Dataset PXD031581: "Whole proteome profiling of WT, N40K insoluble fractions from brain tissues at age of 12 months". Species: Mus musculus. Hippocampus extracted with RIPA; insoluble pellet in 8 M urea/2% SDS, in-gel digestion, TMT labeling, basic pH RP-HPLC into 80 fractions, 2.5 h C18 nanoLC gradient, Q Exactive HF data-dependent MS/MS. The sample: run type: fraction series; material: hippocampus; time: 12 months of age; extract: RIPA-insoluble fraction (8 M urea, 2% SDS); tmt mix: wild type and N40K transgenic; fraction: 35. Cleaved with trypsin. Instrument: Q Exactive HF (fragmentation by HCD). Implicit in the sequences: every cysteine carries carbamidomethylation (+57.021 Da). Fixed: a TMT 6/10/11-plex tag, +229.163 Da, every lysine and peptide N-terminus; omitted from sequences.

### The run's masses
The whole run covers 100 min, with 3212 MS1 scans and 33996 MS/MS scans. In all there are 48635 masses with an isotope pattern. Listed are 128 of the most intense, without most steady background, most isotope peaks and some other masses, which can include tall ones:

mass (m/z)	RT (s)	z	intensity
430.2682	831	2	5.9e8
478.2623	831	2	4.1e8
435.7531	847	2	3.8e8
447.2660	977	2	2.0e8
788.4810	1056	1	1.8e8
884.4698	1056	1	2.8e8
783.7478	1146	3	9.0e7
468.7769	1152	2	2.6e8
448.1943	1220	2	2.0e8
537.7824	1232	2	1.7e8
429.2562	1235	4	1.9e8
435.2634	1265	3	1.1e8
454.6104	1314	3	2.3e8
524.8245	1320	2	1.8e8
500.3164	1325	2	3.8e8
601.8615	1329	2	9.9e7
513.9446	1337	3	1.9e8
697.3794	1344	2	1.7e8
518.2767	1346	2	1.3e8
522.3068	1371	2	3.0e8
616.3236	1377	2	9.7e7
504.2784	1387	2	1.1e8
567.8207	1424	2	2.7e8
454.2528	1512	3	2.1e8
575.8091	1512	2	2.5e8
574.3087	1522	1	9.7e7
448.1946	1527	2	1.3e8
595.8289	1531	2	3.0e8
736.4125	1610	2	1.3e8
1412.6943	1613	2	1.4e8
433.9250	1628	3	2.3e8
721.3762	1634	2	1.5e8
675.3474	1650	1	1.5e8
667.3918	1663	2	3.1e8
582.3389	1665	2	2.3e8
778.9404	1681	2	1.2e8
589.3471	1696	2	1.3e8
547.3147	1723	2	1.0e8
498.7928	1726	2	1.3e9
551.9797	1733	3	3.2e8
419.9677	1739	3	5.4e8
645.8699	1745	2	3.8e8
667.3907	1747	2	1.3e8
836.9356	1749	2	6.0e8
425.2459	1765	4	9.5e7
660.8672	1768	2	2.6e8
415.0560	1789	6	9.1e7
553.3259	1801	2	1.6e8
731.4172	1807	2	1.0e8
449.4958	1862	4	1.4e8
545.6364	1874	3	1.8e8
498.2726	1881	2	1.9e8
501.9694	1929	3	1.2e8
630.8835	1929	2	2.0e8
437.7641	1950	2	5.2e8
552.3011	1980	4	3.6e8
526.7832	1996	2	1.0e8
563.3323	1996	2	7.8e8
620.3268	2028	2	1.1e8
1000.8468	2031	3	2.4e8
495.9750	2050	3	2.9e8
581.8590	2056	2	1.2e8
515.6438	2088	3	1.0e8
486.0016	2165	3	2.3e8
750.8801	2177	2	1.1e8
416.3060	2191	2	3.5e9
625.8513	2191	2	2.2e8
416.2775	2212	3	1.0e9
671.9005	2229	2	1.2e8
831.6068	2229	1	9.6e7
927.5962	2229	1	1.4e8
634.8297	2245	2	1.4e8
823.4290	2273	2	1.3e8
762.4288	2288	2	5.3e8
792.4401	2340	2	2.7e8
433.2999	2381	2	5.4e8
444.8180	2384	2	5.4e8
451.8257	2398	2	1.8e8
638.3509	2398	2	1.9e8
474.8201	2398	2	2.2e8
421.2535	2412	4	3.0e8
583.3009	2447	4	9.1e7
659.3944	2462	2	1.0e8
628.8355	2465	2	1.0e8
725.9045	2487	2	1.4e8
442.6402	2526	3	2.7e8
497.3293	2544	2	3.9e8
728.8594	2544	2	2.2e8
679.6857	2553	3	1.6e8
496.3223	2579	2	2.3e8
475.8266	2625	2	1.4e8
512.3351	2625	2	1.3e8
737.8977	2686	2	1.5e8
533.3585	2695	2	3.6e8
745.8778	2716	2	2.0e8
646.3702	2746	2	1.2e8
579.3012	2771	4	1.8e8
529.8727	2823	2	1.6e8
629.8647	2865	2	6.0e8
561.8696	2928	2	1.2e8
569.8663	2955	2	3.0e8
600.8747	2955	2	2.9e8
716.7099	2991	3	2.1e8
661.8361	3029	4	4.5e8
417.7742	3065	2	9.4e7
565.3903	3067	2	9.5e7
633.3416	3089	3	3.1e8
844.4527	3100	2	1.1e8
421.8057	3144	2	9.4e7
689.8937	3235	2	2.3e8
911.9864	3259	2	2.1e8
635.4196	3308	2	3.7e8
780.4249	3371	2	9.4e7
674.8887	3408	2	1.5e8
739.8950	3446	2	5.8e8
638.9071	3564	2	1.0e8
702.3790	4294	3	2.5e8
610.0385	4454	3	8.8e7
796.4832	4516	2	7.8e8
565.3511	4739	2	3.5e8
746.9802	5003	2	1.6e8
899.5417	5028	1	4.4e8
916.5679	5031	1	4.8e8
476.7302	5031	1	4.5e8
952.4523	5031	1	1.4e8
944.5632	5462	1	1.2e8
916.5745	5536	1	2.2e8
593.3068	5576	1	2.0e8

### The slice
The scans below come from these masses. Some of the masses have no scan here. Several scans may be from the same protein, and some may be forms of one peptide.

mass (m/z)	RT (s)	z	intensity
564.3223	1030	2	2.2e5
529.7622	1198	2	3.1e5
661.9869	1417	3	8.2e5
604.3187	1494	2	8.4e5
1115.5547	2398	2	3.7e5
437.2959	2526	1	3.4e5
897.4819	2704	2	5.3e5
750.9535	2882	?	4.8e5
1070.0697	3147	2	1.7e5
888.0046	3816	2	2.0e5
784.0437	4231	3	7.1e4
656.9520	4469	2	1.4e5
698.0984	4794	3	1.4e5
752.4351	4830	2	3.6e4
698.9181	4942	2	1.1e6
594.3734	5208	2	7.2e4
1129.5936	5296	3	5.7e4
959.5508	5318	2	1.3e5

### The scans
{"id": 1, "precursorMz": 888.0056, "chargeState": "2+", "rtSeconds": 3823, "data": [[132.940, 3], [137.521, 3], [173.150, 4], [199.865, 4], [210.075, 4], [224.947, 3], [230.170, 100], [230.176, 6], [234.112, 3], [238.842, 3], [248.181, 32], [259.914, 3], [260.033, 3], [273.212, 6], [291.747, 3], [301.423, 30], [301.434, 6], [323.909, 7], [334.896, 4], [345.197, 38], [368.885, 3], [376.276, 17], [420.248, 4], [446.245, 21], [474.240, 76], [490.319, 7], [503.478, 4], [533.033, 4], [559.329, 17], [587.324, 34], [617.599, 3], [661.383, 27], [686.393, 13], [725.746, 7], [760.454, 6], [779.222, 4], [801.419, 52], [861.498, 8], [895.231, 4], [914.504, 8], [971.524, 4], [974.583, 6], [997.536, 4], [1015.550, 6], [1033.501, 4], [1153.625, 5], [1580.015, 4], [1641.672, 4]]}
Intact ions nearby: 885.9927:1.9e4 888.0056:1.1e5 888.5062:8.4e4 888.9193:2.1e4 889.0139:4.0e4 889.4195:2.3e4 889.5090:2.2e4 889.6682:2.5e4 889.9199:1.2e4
Suggested sequence: DQ[+0.9840]IVDLTVGNNK - 0.99
Source protein: Keratin, type I cytoskeletal 9 (KRT9, P35527, Homo sapiens) (or a close relative), a common contaminant
Fragment annotation: y1 376.276, y2 490.319, y4 661.383, y5 760.454, y6 861.498, y7 974.583, b1 345.197, b2 474.240, b3 587.324, b4 686.393, b5 801.419, b6 914.504, b7 1015.550, b7-H2O 997.536, b9-H2O 1153.625, a2 446.245, a3 559.329, intact tag 230.170

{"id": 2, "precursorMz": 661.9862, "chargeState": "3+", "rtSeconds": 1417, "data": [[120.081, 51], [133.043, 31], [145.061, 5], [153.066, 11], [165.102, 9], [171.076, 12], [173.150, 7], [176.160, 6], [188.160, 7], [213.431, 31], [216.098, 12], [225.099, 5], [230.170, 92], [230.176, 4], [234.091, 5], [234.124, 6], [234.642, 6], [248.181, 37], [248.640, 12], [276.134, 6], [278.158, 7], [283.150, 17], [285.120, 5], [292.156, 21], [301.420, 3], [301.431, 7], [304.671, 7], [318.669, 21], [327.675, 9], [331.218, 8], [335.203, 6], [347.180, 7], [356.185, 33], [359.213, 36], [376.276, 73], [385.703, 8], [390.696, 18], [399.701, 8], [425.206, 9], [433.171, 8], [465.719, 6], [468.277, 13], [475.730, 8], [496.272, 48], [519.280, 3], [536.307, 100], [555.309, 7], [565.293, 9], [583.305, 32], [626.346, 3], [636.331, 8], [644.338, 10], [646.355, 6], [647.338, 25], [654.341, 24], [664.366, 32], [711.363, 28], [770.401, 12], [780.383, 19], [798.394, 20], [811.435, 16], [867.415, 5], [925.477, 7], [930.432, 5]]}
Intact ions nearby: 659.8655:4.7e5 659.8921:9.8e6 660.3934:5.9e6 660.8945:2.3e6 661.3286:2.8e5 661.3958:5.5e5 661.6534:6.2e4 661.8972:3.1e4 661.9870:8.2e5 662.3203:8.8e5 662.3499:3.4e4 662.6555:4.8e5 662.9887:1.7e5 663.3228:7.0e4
Suggested sequence: EHSAGSCTNFQCK - 0.99
Source protein: SPARC-like protein 1 (Sparcl1, P70663)
Fragment annotation: y1 376.276, y2 536.307, y3 664.366, y4 811.435, y5 925.477, b1 359.213, b2 496.272, b2²⁺ 248.640, b3 583.305, b3²⁺ 292.156, b4 654.341, b4²⁺ 327.675, b5 711.363, b5²⁺ 356.185, b6 798.394, b6²⁺ 399.701, y2-NH3 519.280, y3-H2O 646.355, y3-NH3 647.338, b3-H2O 565.293, b3-H2O²⁺ 283.150, b4-H2O 636.331, b4-H2O²⁺ 318.669, b5-H2O²⁺ 347.180, b6-H2O 780.383, b6-H2O²⁺ 390.696, a1 331.218, a2 468.277, a3 555.309, a4 626.346, a6 770.401, int(GS) 145.061, int(TN) 216.098, int(HS) 225.099, int(FQ) 276.134, imm F 120.081, imm C(cam) 133.043, intact tag 230.170

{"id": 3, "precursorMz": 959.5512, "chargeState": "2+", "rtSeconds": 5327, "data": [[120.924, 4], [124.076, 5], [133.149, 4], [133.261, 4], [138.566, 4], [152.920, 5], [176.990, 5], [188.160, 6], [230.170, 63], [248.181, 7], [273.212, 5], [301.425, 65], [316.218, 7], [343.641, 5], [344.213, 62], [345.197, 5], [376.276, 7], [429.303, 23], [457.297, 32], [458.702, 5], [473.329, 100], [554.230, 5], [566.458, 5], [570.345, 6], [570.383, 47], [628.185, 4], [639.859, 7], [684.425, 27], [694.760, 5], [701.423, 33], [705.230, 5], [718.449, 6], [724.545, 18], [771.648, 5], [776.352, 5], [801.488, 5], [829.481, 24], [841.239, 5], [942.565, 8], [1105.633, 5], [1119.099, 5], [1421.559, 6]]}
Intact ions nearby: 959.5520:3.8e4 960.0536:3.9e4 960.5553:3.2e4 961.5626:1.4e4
Suggested sequence: NILMQLYEPNPK - 0.99
Source protein: SPARC-like protein 1 (Sparcl1, P70663)
Fragment annotation: y1 376.276, y2 473.329, y4 684.425, b1 344.213, b2 457.297, b3 570.383, b4 701.423, b5 829.481, b6 942.565, b7 1105.633, y3-NH3 570.345, a1 316.218, a2 429.303, a5 801.488, intact tag 230.170

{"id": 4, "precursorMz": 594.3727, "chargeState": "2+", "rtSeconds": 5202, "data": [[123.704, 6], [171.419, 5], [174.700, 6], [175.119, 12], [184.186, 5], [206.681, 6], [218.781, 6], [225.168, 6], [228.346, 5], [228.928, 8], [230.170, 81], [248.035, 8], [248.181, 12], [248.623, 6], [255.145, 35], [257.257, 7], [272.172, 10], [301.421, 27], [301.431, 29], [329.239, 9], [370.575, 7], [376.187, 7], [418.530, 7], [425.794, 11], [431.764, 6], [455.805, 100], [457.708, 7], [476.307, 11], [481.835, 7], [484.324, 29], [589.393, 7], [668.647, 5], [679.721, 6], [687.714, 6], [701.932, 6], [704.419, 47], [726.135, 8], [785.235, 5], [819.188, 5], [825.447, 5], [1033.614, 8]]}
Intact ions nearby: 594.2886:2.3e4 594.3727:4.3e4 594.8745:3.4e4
Suggested sequence: VFLDIVPR - 0.99
Source protein: Neuronal acetylcholine receptor subunit alpha-4 (Chrna4, O70174)
Fragment annotation: y1 175.119, y2 272.172, y4 484.324, b1 329.239, b2 476.307, b3 589.393, b4 704.419, y2-NH3 255.145, int(FLD) 376.187, intact tag 230.170

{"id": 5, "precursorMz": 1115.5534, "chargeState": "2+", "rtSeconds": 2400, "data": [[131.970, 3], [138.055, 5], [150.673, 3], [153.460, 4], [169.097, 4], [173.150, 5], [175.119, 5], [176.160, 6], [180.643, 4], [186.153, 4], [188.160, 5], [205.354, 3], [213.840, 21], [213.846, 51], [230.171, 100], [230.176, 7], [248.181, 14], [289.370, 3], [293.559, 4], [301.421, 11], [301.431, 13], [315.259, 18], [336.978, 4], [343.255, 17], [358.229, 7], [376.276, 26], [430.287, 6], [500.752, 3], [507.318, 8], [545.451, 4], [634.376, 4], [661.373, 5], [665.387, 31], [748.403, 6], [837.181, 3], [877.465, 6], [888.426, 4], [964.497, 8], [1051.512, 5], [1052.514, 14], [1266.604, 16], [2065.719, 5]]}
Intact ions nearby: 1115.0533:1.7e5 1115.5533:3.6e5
Suggested sequence: LSGSSSTSDVDSPDSAMK as its M+1 isotope - 0.99
Source protein: TOG array regulator of axonemal microtubules protein 1 (Togaram1, Q6A070)
Fragment annotation: y1 376.276, y2 507.318, y4 665.387, y6 877.465, y7 964.497, b1 343.255, b2 430.287, b5 661.373, b6 748.403, b9 1051.512, a1 315.259, intact tag 230.171, b9 13C 1052.514

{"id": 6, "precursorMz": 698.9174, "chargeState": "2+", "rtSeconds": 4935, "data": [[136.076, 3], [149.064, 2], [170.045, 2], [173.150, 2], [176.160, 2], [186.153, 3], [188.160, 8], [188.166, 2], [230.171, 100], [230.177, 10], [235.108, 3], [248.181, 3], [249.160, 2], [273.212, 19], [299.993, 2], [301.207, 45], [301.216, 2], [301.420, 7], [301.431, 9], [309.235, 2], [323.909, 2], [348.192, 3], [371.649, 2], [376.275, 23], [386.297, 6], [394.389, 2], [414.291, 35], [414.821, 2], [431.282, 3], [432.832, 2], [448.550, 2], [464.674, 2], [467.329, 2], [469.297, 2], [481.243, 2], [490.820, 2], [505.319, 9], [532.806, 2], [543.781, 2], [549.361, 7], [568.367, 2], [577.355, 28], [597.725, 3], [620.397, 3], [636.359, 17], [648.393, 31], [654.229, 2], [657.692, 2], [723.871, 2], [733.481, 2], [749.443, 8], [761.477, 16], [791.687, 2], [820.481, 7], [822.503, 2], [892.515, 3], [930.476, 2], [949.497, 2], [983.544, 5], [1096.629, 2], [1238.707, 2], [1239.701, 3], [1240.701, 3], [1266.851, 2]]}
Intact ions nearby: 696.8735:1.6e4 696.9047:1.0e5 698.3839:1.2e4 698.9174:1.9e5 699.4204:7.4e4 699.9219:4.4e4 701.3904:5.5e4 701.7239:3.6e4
Suggested sequence: ALYALMEK - 0.99
Source protein: OTU domain-containing protein 7B (Otud7b, B2RUR8)
Fragment annotation: y1 376.275, y2 505.319, y3 636.359, y4 749.443, y5 820.481, y6 983.544, y7 1096.629, b1 301.207, b2 414.291, b3 577.355, b4 648.393, b5 761.477, b6 892.515, a1 273.212, a2 386.297, a3 549.361, a4 620.397, a5 733.481, int(YA) 235.108, int(LYA) 348.192, imm Y 136.076, intact tag 230.171

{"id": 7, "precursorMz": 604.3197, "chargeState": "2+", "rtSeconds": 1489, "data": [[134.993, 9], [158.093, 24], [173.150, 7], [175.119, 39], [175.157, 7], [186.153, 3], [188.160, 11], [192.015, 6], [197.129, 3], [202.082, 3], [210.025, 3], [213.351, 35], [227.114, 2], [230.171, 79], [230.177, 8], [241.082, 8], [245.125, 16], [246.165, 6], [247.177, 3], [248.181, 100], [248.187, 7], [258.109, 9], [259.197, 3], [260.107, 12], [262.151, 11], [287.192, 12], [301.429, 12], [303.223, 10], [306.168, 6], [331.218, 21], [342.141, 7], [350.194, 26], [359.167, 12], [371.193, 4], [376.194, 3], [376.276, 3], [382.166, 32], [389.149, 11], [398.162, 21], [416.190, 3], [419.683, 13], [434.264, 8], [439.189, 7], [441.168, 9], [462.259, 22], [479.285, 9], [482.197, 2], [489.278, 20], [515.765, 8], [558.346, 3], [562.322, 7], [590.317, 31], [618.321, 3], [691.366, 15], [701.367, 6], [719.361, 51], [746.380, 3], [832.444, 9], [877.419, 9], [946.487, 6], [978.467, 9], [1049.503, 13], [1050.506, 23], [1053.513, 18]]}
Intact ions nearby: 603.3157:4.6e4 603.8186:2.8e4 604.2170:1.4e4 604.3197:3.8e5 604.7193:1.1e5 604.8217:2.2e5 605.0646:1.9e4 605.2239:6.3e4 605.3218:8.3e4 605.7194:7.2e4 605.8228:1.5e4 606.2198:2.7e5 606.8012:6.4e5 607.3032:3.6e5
Suggested sequence: TMQELNSR - 0.99
Source protein: Keratin, type I cytoskeletal 9 (KRT9, P35527, Homo sapiens) (or a close relative), a common contaminant
Fragment annotation: y1 175.119, y2 262.151, y3 376.194, y4 489.278, y5 618.321, y6 746.380, y7 877.419, b1 331.218, b2 462.259, b3 590.317, b4 719.361, b5 832.444, b6 946.487, y1-NH3 158.093, y2-NH3 245.125, y3-NH3 359.167, a1 303.223, a2 434.264, a3 562.322, a4 691.366, int(QEL) 371.193, int(MQE) 389.149, intact tag 230.171

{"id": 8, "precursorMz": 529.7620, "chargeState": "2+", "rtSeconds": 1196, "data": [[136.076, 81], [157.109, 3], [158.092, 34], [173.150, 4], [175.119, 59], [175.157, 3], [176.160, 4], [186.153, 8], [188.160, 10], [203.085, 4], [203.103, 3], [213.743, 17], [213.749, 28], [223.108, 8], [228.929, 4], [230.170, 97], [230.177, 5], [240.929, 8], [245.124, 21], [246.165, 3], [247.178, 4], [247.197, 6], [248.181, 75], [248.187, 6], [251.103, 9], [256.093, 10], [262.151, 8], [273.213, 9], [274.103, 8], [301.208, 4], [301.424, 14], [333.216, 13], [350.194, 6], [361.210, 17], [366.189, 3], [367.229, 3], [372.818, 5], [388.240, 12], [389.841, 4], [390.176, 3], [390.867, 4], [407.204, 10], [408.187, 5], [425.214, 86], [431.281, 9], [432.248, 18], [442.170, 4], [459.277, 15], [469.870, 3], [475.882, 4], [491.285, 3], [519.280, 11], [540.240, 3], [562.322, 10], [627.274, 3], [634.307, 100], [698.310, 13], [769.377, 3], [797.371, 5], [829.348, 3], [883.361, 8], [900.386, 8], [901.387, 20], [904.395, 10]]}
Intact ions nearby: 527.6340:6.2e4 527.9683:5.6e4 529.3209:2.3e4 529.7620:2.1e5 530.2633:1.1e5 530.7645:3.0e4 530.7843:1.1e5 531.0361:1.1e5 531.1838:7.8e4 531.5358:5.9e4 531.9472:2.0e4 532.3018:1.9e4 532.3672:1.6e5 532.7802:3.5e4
Suggested sequence: MASDYSR - 0.99
Source protein: HECT-type E3 ubiquitin transferase (Herc1, E9PZP8)
Fragment annotation: y1 175.119, y2 262.151, y3 425.214, y4 540.240, y5 627.274, y6 698.310, b1 361.210, b2 432.248, b3 519.280, b4 634.307, b5 797.371, y1-H2O 157.109, y1-NH3 158.092, y2-NH3 245.124, y3-H2O 407.204, y3-NH3 408.187, a1 333.216, a3 491.285, a5 769.377, int(YS-CO) 223.108, int(YS) 251.103, int(ASD-H2O) 256.093, int(ASD) 274.103, imm Y 136.076, intact tag 230.170

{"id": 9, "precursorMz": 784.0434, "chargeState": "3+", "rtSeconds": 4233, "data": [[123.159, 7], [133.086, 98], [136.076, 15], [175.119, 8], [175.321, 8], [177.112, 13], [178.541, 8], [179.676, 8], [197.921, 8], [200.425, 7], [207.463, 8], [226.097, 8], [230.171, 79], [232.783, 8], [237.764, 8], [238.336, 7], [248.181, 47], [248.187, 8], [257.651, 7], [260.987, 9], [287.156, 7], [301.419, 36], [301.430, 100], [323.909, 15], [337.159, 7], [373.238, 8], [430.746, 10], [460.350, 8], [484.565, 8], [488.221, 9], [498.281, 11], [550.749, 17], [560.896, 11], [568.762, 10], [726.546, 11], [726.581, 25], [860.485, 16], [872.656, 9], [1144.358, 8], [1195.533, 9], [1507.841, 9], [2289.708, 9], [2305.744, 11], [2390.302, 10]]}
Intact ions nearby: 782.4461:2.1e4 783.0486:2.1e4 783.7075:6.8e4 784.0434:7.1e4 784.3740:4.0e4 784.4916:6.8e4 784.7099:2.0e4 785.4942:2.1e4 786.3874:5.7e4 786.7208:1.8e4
Suggested sequence: no reliable match

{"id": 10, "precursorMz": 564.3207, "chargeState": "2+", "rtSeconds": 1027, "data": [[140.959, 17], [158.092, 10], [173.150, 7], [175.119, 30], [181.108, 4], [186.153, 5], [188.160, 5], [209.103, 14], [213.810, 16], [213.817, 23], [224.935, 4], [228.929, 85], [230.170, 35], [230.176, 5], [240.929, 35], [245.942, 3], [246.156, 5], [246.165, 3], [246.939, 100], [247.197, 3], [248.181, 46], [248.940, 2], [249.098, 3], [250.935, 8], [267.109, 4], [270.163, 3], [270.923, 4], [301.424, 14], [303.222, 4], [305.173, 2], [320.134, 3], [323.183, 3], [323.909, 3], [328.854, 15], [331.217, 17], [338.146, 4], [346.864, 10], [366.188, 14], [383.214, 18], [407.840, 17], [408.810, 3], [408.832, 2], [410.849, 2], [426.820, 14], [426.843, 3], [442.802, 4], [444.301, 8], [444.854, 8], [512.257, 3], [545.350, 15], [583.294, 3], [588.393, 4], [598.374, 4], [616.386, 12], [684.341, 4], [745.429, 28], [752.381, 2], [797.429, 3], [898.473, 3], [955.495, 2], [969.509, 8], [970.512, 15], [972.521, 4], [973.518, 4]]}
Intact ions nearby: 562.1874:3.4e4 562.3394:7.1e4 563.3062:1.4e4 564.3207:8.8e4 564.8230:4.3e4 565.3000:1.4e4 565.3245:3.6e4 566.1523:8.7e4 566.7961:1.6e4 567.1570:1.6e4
Suggested sequence: TLTAEHAR - 0.99
Source protein: DENN domain-containing protein 11 (Dennd11, Q3UHG7)
Fragment annotation: y1 175.119, y2 246.156, y3 383.214, y4 512.257, y5 583.294, y6 684.341, y7 797.429, b1 331.217, b2 444.301, b3 545.350, b4 616.386, b5 745.429, y1-NH3 158.092, y3-NH3 366.188, b4-H2O 598.374, a1 303.222, a4 588.393, int(AEH-H2O) 320.134, int(AEH) 338.146, intact tag 230.170

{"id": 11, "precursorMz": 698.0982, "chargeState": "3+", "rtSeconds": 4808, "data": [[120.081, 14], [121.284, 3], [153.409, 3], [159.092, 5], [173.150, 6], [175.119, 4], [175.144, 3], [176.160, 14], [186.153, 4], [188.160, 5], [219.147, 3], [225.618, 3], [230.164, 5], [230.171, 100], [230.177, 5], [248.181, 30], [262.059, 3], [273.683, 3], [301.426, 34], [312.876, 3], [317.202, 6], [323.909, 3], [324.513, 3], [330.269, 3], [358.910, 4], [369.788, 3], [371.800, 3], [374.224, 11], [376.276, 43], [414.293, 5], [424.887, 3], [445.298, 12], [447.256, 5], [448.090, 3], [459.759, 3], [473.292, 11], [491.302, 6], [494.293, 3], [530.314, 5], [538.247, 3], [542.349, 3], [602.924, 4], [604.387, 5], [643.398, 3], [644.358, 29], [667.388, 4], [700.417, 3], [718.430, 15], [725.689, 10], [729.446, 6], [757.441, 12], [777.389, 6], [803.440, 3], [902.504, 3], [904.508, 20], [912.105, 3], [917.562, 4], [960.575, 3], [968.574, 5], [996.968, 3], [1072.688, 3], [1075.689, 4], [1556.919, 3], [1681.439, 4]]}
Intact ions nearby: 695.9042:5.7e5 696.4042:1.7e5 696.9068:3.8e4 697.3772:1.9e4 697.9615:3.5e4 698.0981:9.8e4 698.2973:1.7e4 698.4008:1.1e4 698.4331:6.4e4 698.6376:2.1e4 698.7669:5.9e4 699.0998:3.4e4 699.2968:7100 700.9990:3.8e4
Suggested sequence: SGVGNIFIKNLDK - 0.99
Source protein: Polyadenylate-binding protein 1 (Pabpc1, P29341)
Fragment annotation: y1 376.276, y2 491.302, y3 604.387, y4 718.430, y5 1075.689, b1 317.202, b2 374.224, b3 473.292, b4 530.314, b5 644.358, b6 757.441, b7 904.508, y4-H2O 700.417, a3 445.298, a6 729.446, imm F 120.081, intact tag 230.171

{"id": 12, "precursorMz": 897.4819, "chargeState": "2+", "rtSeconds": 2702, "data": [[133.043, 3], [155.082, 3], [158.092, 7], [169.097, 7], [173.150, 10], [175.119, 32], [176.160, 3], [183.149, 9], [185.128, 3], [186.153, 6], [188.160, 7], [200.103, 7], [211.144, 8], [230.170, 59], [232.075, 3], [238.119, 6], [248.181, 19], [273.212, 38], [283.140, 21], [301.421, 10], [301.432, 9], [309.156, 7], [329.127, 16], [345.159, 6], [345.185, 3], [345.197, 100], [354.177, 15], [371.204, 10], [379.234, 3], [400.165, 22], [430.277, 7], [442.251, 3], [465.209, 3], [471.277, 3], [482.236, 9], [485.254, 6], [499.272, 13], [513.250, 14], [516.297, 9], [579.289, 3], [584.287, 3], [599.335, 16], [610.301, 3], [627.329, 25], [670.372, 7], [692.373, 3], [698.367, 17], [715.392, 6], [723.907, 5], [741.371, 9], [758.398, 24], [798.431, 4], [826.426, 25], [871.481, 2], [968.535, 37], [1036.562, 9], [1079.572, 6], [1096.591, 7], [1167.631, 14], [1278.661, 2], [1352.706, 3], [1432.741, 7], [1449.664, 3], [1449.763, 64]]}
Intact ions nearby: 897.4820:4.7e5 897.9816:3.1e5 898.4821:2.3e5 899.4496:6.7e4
Suggested sequence: DPGQAQPLPACALAR - 0.99
Source protein: Ras-associating and dilute domain-containing protein (Radil, Q69Z89)
Fragment annotation: y1 175.119, y4 430.277, y7 758.398, y8 871.481, y9 968.535, y10 1096.591, y11 1167.631, y13 1352.706, y14 1449.763, b1 345.197, b2 442.251, b3 499.272, b4 627.329, b5 698.367, b6 826.426, b8 1036.562, y1-NH3 158.092, y7-NH3 741.371, y10-NH3 1079.572, y12-NH3 1278.661, y14-NH3 1432.741, b4-NH3 610.301, a3 471.277, a4 599.335, a5 670.372, a6 798.431, int(PG) 155.082, int(PA) 169.097, int(PL-CO) 183.149, int(AL) 185.128, int(QA) 200.103, int(PL) 211.144, int(AC) 232.075, int(PGQ) 283.140, int(PAC) 329.127, int(CAL) 345.159, int(PGQA) 354.177, int(PLPA) 379.234, int(PACA) 400.165, int(PGQAQ) 482.236, int(PACAL) 513.250, int(PGQAQP) 579.289, int(PACALA) 584.287, imm C(cam) 133.043, intact tag 230.170

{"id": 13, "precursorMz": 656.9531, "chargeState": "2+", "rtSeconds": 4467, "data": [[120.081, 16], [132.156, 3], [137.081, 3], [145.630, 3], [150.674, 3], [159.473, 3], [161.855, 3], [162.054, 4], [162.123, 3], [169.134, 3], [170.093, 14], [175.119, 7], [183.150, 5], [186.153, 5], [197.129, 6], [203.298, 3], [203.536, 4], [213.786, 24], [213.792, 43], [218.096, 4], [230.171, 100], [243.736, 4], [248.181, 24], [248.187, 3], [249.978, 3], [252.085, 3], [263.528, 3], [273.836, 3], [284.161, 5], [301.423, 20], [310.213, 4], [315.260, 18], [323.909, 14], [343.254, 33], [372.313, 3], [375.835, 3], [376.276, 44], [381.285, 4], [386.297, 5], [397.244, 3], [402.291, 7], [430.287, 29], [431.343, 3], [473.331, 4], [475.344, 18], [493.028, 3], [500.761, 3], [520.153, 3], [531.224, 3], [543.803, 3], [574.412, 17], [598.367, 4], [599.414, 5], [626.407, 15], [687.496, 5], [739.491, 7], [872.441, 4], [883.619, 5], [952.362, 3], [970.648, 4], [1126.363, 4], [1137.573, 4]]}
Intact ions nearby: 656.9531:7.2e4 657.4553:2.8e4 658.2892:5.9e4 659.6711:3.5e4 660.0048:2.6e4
Suggested sequence: LSPVIVVK - 0.99
Source protein: Crystallin beta-gamma domain containing 1 (Crybg1, A0A0G2JG52)
Fragment annotation: y1 376.276, y2 475.344, y3 574.412, y4 687.496, y6 883.619, y7 970.648, b1 343.254, b2 430.287, b4 626.407, b5 739.491, a1 315.260, a2 402.291, int(SPV) 284.161, int(PVI) 310.213, int(SPVI) 397.244, intact tag 230.171

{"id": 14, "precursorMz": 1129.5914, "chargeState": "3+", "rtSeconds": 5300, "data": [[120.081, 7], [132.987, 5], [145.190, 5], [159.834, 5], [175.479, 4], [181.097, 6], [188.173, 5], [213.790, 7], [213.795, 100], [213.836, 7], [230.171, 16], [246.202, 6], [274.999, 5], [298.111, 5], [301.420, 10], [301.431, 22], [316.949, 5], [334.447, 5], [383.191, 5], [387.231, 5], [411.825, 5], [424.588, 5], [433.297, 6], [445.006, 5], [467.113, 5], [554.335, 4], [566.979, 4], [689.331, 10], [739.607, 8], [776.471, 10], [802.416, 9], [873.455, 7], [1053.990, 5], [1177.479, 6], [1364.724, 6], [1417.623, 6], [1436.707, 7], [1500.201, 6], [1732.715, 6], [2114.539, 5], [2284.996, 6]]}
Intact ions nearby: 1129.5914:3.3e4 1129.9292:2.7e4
Suggested sequence: SENEIASFSLEPTLPGVESQHQITEGK as its M+1 isotope - 0.55
Source protein: HECT-type E3 ubiquitin transferase (Herc1, E9PZP8), if the peptide is right
Fragment annotation: y2 433.297, y5 776.471, b4 689.331, b5 802.416, b6 873.455, b11 1436.707, imm F 120.081, intact tag 230.171

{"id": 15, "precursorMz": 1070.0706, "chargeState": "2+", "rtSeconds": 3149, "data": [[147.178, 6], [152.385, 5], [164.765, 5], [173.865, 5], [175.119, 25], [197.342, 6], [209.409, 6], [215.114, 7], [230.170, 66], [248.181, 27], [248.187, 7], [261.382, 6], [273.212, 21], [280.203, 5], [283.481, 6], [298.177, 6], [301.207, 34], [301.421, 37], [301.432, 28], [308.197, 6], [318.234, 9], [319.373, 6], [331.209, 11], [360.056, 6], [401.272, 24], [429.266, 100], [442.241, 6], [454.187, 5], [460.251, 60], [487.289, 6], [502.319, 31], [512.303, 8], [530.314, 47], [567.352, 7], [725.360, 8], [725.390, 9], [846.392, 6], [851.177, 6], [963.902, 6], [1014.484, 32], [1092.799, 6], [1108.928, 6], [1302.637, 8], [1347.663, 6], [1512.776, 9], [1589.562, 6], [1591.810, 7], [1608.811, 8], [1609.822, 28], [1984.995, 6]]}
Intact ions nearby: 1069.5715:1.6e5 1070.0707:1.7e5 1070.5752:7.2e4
Suggested sequence: AQTPPISSLPASPSDEVGR as its M+1 isotope - 0.90
Source protein: HECT-type E3 ubiquitin transferase (Herc1, E9PZP8)
Fragment annotation: y1 175.119, y3 331.209, y4 460.251, y8 846.392, y10 1014.484, y16 1608.811, b1 301.207, b2 429.266, b3 530.314, y2-NH3 215.114, y4-H2O 442.241, b3-H2O 512.303, a1 273.212, a2 401.272, a3 502.319, int(PIS) 298.177, int(PPI) 308.197, intact tag 230.170, y16 13C 1609.822

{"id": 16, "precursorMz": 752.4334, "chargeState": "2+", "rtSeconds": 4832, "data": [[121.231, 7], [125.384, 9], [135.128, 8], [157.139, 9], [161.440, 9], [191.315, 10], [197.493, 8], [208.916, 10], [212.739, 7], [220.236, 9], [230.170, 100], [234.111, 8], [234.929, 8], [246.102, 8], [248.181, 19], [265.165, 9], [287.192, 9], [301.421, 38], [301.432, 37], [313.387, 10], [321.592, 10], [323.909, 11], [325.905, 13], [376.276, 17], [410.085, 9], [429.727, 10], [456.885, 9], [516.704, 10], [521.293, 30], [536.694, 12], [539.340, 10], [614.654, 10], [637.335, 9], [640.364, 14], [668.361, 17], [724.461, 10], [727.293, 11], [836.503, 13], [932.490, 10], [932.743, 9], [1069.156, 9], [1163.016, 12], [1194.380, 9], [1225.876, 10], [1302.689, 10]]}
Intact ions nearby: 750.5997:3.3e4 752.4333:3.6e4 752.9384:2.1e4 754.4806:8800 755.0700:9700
Suggested sequence: GFSFPVTYK - 0.98
Source protein: Ectonucleoside triphosphate diphosphohydrolase 4 (Entpd4, Q9DBT4)
Fragment annotation: y1 376.276, y2 539.340, y5 836.503, b1 287.192, b3 521.293, b4 668.361, a4 640.364, intact tag 230.170

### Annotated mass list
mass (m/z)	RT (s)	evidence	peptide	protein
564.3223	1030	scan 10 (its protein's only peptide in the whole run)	TLTAEHAR	Dennd11 (rests on one peptide)
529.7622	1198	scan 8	MASDYSR	Herc1
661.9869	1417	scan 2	EHSAGSCTNFQCK	Sparcl1
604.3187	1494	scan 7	TMQELNSR	KRT9 of Homo sapiens (or a close relative), a contaminant
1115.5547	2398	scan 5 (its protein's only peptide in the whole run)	LSGSSSTSDVDSPDSAMK as its M+1 isotope	Togaram1 (rests on one peptide)
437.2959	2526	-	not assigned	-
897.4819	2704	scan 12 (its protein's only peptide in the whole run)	DPGQAQPLPACALAR	Radil (rests on one peptide)
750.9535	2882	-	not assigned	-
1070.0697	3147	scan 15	AQTPPISSLPASPSDEVGR as its M+1 isotope	Herc1
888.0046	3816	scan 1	DQ[+0.9840]IVDLTVGNNK	KRT9 of Homo sapiens (or a close relative), a contaminant
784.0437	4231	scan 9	not assigned	-
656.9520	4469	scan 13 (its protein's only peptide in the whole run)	LSPVIVVK	Crybg1 (rests on one peptide)
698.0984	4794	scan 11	SGVGNIFIKNLDK	Pabpc1
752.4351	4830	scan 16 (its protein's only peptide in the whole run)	GFSFPVTYK	Entpd4 (rests on one peptide)
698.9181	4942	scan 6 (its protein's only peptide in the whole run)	ALYALMEK	Otud7b (rests on one peptide)
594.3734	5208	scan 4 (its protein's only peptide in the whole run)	VFLDIVPR	Chrna4 (rests on one peptide)
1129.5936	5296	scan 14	SENEIASFSLEPTLPGVESQHQITEGK as its M+1 isotope (uncertain)	Herc1, if the peptide is right
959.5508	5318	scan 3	NILMQLYEPNPK	Sparcl1

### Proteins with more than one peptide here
- Scans 1 and 7: 2 peptides of Keratin, type I cytoskeletal 9 (KRT9, P35527, Homo sapiens), a common contaminant. These scans cover residues 156-163 and 213-224 of its 623 residues.
- Scans 2 and 3: 2 peptides of SPARC-like protein 1 (Sparcl1, P70663). These scans cover residues 413-425 and 519-530 of its 650 residues.
- Scans 8 and 15: 2 peptides of HECT-type E3 ubiquitin transferase (Herc1, E9PZP8). These scans cover residues 346-352 and 2697-2715 of its 4859 residues. Scan 14 may belong here too.